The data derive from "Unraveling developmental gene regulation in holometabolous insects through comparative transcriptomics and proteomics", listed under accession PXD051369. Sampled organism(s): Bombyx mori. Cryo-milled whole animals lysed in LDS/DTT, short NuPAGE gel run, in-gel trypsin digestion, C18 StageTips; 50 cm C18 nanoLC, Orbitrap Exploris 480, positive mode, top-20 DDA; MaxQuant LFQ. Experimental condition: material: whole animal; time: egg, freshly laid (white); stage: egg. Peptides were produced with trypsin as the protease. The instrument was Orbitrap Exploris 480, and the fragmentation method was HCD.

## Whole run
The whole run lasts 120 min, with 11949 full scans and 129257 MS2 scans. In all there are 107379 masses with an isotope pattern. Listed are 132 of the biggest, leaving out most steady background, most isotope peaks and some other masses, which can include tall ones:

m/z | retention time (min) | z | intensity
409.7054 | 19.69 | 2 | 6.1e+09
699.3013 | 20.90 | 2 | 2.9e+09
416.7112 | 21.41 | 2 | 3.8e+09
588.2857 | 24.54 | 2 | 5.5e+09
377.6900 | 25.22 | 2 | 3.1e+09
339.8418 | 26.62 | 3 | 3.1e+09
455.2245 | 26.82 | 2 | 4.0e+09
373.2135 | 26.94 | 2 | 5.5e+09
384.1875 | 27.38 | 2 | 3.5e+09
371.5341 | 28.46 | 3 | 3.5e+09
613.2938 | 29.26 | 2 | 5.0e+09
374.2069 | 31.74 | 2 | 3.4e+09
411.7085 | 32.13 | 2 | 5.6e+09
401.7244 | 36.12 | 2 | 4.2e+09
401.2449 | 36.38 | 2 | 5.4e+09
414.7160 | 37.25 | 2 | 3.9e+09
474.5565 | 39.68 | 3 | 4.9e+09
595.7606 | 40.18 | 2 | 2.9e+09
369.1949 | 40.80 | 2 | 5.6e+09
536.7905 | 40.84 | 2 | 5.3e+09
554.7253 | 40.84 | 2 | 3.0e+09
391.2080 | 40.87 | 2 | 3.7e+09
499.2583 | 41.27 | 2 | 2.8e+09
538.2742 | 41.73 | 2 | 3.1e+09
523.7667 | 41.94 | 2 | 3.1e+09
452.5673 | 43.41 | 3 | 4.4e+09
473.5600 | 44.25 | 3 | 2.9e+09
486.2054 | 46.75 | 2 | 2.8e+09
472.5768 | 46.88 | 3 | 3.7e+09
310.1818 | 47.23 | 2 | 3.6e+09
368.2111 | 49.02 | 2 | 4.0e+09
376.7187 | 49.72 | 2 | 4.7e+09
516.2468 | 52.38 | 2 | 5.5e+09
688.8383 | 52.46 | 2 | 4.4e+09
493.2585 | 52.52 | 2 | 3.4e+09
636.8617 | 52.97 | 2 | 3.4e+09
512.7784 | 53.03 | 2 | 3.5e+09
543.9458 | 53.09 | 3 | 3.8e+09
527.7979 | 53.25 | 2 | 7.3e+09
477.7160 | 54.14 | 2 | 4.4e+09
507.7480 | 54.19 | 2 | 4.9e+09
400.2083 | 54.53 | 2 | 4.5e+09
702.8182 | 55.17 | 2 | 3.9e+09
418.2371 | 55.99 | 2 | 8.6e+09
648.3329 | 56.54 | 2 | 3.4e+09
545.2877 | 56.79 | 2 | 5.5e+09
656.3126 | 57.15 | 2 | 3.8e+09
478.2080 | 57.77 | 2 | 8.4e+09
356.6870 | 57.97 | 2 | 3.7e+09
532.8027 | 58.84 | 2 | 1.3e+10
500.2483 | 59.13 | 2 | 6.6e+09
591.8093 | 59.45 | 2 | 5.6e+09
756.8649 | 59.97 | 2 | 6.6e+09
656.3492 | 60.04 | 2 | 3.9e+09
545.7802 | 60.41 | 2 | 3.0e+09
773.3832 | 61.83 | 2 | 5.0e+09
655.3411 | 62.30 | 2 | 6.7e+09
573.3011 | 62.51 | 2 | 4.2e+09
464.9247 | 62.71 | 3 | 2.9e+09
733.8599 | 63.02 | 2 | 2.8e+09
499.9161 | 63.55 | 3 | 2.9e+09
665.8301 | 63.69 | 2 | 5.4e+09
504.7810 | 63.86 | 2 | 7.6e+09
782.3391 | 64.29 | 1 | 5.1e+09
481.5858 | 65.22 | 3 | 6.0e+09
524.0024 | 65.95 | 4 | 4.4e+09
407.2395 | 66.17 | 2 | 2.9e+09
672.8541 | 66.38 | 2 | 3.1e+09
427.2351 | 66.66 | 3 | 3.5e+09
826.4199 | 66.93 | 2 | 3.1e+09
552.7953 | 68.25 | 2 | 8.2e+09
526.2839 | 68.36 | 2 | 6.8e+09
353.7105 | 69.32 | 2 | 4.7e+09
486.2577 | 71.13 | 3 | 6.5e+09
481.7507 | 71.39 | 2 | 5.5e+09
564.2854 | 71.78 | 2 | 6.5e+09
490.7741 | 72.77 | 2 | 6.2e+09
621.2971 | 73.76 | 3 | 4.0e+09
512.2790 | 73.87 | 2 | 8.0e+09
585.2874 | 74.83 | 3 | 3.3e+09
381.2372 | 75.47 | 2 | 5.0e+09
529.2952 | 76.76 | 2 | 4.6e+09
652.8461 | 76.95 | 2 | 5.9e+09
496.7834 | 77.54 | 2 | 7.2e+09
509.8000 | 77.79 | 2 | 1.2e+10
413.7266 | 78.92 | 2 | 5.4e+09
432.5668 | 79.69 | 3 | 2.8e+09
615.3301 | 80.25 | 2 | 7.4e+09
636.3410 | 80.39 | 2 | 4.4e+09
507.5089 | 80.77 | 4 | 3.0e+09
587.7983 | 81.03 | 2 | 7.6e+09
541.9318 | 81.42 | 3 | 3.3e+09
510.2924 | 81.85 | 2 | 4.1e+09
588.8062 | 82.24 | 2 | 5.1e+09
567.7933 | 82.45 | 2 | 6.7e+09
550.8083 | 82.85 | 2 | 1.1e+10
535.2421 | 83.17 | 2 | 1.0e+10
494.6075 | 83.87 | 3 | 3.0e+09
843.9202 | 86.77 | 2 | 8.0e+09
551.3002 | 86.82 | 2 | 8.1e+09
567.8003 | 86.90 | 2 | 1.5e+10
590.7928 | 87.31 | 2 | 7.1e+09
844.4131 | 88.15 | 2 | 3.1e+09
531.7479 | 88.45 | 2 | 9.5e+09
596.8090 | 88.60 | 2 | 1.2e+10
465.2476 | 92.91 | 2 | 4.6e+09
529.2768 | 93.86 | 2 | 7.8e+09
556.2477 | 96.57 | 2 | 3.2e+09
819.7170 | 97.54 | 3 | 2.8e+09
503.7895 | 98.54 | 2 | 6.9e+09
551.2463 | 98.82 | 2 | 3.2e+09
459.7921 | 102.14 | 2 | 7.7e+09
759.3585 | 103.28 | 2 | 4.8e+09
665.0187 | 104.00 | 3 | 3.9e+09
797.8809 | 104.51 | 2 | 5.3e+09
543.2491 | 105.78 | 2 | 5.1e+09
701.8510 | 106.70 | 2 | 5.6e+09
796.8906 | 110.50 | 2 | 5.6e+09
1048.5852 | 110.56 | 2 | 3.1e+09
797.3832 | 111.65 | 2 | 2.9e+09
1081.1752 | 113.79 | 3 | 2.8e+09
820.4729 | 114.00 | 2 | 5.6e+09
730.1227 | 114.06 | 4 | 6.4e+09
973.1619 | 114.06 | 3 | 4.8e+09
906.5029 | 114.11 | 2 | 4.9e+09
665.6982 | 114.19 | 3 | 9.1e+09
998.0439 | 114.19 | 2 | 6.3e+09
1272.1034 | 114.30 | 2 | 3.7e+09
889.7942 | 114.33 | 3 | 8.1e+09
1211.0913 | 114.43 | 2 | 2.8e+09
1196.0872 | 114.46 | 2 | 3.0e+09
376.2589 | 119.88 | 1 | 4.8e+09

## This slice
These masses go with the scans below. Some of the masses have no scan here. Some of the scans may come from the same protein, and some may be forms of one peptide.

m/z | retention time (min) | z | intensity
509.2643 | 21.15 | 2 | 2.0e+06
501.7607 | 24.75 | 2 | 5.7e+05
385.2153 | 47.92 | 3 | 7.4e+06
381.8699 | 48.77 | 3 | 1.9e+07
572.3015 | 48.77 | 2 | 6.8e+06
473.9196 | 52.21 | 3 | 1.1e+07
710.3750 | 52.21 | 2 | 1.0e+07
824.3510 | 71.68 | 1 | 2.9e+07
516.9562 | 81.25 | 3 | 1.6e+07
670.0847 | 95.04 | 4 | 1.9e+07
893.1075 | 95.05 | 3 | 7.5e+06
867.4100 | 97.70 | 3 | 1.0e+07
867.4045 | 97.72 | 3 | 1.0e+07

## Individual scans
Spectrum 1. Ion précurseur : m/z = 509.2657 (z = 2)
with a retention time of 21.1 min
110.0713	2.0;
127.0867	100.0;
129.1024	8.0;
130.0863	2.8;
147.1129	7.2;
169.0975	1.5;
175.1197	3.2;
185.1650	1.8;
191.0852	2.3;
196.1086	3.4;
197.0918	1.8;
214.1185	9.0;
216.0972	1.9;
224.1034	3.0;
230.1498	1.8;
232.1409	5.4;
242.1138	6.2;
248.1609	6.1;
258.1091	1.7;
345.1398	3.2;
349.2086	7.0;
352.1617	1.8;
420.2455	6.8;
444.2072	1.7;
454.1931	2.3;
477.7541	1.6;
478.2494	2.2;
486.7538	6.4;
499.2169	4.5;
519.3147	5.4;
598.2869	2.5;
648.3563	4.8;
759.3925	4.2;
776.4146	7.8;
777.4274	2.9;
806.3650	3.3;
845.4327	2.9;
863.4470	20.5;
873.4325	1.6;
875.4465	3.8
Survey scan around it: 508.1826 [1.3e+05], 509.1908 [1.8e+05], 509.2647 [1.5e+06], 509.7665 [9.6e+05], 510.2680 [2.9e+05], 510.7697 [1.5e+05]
Peaks accounted for: {"127.0867": "a1", "129.1024": "y1-18", "130.0863": "y1-17", "147.1129": "y1", "214.1185": "a2", "216.0972": "internal SQ", "224.1034": "b2-18", "230.1498": "y2-18", "242.1138": "b2", "248.1609": "y2", "258.1091": "internal QE", "345.1398": "internal SQE", "349.2086": "y3", "352.1617": "b3-18", "420.2455": "y4", "444.2072": "internal SQEV", "499.2169": "b4", "519.3147": "y5", "598.2869": "b5", "648.3563": "y6", "759.3925": "y7-17", "776.4146": "y7", "845.4327": "y8-18", "863.4470": "y8"}
Call: [+57.0215]-PSQEVATTK
Match probability: 80%

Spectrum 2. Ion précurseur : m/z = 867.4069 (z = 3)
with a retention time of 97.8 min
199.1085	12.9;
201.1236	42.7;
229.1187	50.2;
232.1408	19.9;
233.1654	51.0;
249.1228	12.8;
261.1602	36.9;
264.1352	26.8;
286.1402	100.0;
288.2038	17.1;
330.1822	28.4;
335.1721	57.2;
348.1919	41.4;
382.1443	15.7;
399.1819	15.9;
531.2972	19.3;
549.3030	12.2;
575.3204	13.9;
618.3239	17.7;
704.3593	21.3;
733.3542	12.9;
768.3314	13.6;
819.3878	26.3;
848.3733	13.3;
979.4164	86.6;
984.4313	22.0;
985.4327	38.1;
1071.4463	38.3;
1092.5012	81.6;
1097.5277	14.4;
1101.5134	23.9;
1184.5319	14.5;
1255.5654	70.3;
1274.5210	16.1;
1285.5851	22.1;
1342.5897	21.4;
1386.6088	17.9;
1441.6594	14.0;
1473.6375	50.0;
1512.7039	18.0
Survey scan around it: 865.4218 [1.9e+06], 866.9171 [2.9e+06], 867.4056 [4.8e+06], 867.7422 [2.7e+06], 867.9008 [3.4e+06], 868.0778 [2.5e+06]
Peaks accounted for: {"201.1236": "a2", "229.1187": "b2", "286.1402": "b3", "618.3239": "y6", "733.3542": "y7", "848.3733": "y8", "985.4327": "y9", "1092.5012": "y20-18(2+)", "1101.5134": "y20(2+)", "1342.5897": "y12", "1441.6594": "y13", "1512.7039": "y14"}
Call: DLGLPTEAYQAVEEVHDDGTPTSR
Match probability: 90%

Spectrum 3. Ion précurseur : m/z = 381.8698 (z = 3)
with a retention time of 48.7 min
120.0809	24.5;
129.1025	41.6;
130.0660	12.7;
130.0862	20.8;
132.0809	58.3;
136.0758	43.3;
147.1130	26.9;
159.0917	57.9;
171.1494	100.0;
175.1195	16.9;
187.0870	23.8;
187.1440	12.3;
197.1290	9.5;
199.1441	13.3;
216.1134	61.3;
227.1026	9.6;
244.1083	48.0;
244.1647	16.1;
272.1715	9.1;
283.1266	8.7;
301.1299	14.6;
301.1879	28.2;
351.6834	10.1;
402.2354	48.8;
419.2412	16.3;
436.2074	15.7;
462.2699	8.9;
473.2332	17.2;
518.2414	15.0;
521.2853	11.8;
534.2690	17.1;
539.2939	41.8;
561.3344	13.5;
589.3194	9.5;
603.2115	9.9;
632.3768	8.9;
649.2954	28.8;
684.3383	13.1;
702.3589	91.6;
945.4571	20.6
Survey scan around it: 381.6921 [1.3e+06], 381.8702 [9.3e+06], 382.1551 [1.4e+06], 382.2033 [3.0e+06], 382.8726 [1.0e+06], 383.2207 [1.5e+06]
Peaks accounted for: {"129.1025": "y1-18", "130.0862": "y1-17", "136.0758": "Y immonium", "147.1130": "y1", "159.0917": "W immonium", "171.1494": "a2", "199.1441": "b2", "216.1134": "internal GW-28", "244.1083": "internal GW", "244.1647": "y2", "301.1299": "internal YH", "301.1879": "y3", "351.6834": "y6(2+)", "402.2354": "y4", "436.2074": "y7-17(2+)", "473.2332": "y8(2+)", "521.2853": "y5-18", "539.2939": "y5", "702.3589": "y6", "945.4571": "y8"}
Call: VVGWYHTGPK
Match probability: 99%

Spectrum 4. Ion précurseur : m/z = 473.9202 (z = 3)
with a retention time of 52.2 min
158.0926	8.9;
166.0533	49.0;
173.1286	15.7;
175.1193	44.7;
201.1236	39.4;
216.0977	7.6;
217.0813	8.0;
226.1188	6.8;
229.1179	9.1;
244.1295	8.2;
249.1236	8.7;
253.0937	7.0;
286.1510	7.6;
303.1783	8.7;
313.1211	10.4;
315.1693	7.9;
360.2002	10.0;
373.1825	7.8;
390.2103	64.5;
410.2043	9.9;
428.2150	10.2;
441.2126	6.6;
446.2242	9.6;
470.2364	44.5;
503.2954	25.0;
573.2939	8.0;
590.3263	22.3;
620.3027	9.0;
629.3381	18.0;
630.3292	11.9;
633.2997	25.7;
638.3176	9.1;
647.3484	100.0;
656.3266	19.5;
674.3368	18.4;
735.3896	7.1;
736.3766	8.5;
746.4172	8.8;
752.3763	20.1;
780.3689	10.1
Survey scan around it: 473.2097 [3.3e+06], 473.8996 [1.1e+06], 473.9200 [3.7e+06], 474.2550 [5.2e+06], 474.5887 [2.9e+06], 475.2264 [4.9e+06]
Peaks accounted for: {"158.0926": "y1-17", "175.1193": "y1", "201.1236": "a2", "216.0977": "internal SQ", "217.0813": "internal DT", "229.1179": "b2", "244.1295": "internal KD", "286.1510": "y2-17", "303.1783": "y2", "315.1693": "y6-18(2+)", "373.1825": "y3-17", "390.2103": "y3", "446.2242": "internal KDTT", "503.2954": "y4", "573.2939": "b5", "590.3263": "y5", "629.3381": "y6-18", "647.3484": "y6", "656.3266": "b6-18", "674.3368": "b6", "746.4172": "y7"}
Call: DIKDTTVGSLSQR
Match probability: 99%

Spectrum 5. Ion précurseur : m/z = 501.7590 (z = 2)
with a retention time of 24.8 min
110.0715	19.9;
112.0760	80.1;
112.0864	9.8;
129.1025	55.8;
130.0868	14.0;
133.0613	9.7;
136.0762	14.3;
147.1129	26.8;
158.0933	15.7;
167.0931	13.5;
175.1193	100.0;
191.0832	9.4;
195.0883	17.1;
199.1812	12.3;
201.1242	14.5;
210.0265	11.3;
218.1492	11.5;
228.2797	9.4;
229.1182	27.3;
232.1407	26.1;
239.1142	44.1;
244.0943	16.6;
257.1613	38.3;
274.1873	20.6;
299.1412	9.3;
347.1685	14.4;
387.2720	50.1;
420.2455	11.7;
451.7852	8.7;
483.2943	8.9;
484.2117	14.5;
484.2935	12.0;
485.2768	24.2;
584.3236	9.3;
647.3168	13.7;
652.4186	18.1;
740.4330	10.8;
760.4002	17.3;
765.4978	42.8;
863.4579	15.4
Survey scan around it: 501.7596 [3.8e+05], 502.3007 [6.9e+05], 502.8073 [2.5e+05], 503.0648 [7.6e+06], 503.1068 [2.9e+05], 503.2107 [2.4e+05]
Peaks accounted for: {"112.0760": "a1", "129.1025": "y1-18", "130.0868": "y1-17", "147.1129": "y1", "420.2455": "y4", "484.2117": "b4", "863.4579": "y8"}
Call: [+42.0106]-PSQEVATTK
Match probability: 99%

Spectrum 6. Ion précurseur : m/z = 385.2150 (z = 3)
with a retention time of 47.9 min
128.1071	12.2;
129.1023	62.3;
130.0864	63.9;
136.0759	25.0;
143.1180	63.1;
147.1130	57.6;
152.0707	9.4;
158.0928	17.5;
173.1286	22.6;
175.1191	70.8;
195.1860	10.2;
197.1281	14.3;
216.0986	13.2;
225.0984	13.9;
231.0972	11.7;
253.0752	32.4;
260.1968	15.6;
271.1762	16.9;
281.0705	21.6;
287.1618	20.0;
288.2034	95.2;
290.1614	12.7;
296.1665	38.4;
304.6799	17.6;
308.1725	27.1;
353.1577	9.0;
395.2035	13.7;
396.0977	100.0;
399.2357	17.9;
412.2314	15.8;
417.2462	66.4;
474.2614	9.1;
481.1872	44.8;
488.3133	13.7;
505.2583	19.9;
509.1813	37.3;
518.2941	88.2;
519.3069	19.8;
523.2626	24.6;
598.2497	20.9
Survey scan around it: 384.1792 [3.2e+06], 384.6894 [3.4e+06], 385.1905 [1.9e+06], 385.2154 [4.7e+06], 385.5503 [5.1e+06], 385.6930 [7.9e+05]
Peaks accounted for: {"143.1180": "a2", "158.0928": "y1-17", "175.1191": "y1", "216.0986": "internal SQ", "225.0984": "internal HS", "231.0972": "internal TE", "271.1762": "y2-17", "288.2034": "y2", "290.1614": "b3-18", "308.1725": "b3", "353.1577": "internal HSQ", "395.2035": "b4", "399.2357": "y3-18", "417.2462": "y3", "518.2941": "y4", "523.2626": "b5"}
Call: GLHSQLTEIR
Match probability: 99%

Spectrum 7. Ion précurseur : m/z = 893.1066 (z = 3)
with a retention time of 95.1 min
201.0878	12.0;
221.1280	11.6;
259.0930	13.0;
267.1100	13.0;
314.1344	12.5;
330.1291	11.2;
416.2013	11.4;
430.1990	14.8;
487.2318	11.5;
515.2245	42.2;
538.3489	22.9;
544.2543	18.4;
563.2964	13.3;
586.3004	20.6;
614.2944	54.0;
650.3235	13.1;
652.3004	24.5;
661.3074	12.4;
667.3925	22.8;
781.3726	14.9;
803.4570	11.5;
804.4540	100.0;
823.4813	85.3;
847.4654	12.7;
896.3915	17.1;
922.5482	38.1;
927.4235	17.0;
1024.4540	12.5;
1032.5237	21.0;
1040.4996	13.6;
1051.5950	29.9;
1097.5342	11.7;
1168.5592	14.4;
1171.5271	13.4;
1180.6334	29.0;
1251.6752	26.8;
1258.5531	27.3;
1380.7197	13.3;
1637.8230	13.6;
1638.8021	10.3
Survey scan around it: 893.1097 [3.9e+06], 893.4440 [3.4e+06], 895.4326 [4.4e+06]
Peaks accounted for: {"201.0878": "internal AE", "221.1280": "a2", "259.0930": "internal EE", "267.1100": "internal EH", "314.1344": "internal PSE", "330.1291": "internal AEE", "487.2318": "a4", "515.2245": "b4", "538.3489": "y4", "586.3004": "a5", "614.2944": "b5", "667.3925": "y5", "823.4813": "y7", "922.5482": "y8", "927.4235": "b8", "1032.5237": "y19(2+)", "1040.4996": "b9", "1051.5950": "y9", "1097.5342": "b10", "1168.5592": "b11", "1180.6334": "y10", "1251.6752": "y11", "1380.7197": "y12", "1637.8230": "y15"}
Call: TFEHVPSEIGAEEAEEVGVEHLLR
Match probability: 99%

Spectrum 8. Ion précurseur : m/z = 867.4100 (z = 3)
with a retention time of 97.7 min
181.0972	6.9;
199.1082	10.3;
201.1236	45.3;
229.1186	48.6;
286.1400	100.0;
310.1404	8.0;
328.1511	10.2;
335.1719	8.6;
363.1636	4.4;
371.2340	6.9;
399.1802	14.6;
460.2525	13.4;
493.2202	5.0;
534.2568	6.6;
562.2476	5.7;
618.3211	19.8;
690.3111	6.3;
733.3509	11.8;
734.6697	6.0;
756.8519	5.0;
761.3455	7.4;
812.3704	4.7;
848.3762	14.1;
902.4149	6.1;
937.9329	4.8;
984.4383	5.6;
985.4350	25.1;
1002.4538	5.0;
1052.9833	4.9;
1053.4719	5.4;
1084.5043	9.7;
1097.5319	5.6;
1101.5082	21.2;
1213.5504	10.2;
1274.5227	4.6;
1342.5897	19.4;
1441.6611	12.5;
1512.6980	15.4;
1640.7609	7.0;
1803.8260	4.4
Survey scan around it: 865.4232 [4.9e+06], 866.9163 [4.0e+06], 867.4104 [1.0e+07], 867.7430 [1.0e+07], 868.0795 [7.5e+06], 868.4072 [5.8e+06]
Same precursor as scan 2 and at about the same time. The peaks in common include scan 2's y6, y7, y8, y9, y12, y13, y14 and y20(2+).
Peaks accounted for: {"181.0972": "internal PT-18", "199.1082": "internal PT", "201.1236": "a2", "229.1186": "b2", "286.1400": "b3", "310.1404": "internal PTE-18", "328.1511": "internal PTE", "460.2525": "y4", "493.2202": "y9(2+)", "618.3211": "y6", "690.3111": "internal PTEAYQ", "733.3509": "y7", "756.8519": "y14(2+)", "812.3704": "y15-17(2+)", "848.3762": "y8", "902.4149": "y16(2+)", "937.9329": "y17(2+)", "985.4350": "y9", "1002.4538": "y18(2+)", "1052.9833": "y19(2+)", "1084.5043": "y10", "1101.5082": "y20(2+)", "1213.5504": "y11", "1342.5897": "y12", "1441.6611": "y13", "1512.6980": "y14", "1640.7609": "y15", "1803.8260": "y16"}
Call: DLGLPTEAYQAVEEVHDDGTPTSR
Match probability: 99%

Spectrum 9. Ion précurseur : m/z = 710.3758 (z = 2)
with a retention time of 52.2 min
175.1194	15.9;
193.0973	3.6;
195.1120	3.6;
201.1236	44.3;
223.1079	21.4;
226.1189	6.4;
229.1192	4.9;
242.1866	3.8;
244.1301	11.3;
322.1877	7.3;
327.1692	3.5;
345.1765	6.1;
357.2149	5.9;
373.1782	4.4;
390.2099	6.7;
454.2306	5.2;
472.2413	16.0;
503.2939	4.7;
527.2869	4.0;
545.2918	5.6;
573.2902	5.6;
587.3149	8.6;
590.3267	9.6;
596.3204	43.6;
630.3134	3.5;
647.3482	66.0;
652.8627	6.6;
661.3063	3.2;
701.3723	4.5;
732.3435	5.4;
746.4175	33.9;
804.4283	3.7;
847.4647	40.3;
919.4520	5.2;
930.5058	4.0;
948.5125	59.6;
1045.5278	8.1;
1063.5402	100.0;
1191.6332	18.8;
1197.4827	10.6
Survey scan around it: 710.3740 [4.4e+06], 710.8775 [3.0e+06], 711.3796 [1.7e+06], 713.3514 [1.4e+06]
The same neutral mass as scan 4, in a different charge state and at about the same time. Recurring here: scan 4's b2, b5, y1, y3, y4, y5, y6 and y7.
Peaks accounted for: {"175.1194": "y1", "201.1236": "a2", "229.1192": "b2", "242.1866": "internal IK", "244.1301": "internal KD", "327.1692": "internal KDT-18", "345.1765": "internal KDT", "357.2149": "b3", "390.2099": "y3", "454.2306": "b4-18", "472.2413": "b4", "503.2939": "y4", "545.2918": "a5", "573.2902": "b5", "587.3149": "y11-18(2+)", "590.3267": "y5", "596.3204": "y11(2+)", "647.3482": "y6", "652.8627": "y12(2+)", "701.3723": "prec-18(2+)", "746.4175": "y7", "847.4647": "y8", "930.5058": "y9-18", "948.5125": "y9", "1045.5278": "y10-18", "1063.5402": "y10", "1191.6332": "y11"}
Call: DIKDTTVGSLSQR
Match probability: 99%

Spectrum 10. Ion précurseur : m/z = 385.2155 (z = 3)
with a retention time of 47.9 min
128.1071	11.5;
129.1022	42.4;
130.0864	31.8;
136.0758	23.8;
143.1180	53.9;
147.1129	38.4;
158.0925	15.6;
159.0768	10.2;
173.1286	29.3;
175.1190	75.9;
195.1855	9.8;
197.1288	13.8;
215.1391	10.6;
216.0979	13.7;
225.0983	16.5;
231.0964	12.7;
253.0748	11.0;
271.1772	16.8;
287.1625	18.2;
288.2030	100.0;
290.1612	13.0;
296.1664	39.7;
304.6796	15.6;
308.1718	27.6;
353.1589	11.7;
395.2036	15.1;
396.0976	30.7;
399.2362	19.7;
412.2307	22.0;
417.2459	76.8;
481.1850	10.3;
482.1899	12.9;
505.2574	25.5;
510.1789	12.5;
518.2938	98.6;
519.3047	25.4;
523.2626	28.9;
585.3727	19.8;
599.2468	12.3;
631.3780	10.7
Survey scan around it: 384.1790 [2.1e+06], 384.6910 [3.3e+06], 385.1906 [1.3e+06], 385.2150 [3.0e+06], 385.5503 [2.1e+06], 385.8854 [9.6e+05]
Same precursor as scan 6 and at about the same time. Recurring here: scan 6's b3, b4, b5, y1, y2, y3 and y4.
Peaks accounted for: {"143.1180": "a2", "158.0925": "y1-17", "175.1190": "y1", "197.1288": "internal LT-18", "215.1391": "internal LT", "216.0979": "internal SQ", "225.0983": "internal HS", "231.0964": "internal TE", "271.1772": "y2-17", "288.2030": "y2", "290.1612": "b3-18", "308.1718": "b3", "353.1589": "internal HSQ", "395.2036": "b4", "399.2362": "y3-18", "417.2459": "y3", "505.2574": "b5-18", "518.2938": "y4", "523.2626": "b5", "631.3780": "y5"}
Call: GLHSQLTEIR
Match probability: 99%

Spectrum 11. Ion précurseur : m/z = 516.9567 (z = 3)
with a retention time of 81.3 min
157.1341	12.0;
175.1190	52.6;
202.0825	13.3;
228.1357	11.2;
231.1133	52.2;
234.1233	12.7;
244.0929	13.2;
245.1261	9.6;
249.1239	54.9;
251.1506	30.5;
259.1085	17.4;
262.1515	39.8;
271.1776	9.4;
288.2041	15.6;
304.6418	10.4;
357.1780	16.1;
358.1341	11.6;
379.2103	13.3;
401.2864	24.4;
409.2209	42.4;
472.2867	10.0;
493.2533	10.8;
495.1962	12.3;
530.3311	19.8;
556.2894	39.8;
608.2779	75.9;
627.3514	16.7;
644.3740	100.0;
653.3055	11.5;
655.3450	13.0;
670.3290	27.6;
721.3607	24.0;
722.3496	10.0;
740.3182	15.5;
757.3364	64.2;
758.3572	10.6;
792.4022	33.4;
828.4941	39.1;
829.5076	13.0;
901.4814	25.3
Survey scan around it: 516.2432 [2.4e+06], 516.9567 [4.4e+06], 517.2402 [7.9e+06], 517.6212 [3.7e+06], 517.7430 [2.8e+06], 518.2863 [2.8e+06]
Peaks accounted for: {"175.1190": "y1", "228.1357": "internal IN", "244.0929": "internal NE", "251.1506": "b2", "271.1776": "y2-17", "288.2041": "y2", "304.6418": "b5(2+)", "357.1780": "internal INE", "358.1341": "internal QND", "379.2103": "b3", "401.2864": "y3", "493.2533": "b4", "495.1962": "internal HQND", "530.3311": "y4", "608.2779": "b5", "627.3514": "y5-17", "644.3740": "y5", "721.3607": "b6", "792.4022": "b7", "828.4941": "y7"}
Call: LHQNDIAINELIR
Match probability: 99%

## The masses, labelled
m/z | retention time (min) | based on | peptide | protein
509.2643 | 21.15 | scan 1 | [+57.0215]-PSQEVATTK (uncertain) | 26S proteasome non-ATPase regulatory subunit 7 (Q1HPL3), if the peptide is right
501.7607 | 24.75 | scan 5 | [+42.0106]-PSQEVATTK | 26S proteasome non-ATPase regulatory subunit 7 (Q1HPL3)
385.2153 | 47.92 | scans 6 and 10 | GLHSQLTEIR | 26S proteasome non-ATPase regulatory subunit 7 (Q1HPL3)
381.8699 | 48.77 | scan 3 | VVGWYHTGPK | 26S proteasome non-ATPase regulatory subunit 7 (Q1HPL3)
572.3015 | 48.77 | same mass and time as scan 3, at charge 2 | VVGWYHTGPK | 26S proteasome non-ATPase regulatory subunit 7 (Q1HPL3)
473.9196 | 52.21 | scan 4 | DIKDTTVGSLSQR | 26S proteasome non-ATPase regulatory subunit 7 (Q1HPL3)
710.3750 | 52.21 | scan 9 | DIKDTTVGSLSQR | 26S proteasome non-ATPase regulatory subunit 7 (Q1HPL3)
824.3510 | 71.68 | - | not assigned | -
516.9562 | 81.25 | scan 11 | LHQNDIAINELIR | 26S proteasome non-ATPase regulatory subunit 7 (Q1HPL3)
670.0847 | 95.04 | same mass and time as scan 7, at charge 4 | TFEHVPSEIGAEEAEEVGVEHLLR | 26S proteasome non-ATPase regulatory subunit 7 (Q1HPL3)
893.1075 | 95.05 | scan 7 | TFEHVPSEIGAEEAEEVGVEHLLR | 26S proteasome non-ATPase regulatory subunit 7 (Q1HPL3)
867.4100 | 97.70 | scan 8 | DLGLPTEAYQAVEEVHDDGTPTSR | 26S proteasome non-ATPase regulatory subunit 7 (Q1HPL3)
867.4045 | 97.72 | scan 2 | DLGLPTEAYQAVEEVHDDGTPTSR | 26S proteasome non-ATPase regulatory subunit 7 (Q1HPL3)

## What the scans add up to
- Scans 2, 3, 4, 5, 6, 7, 8, 9, 10 and 11: 7 peptides of 26S proteasome non-ATPase regulatory subunit 7 (733131, Q1HPL3). These scans cover residues 2-10, 98-120, 137-197 and 207-216 of its 330 residues. Scan 1 may belong here too.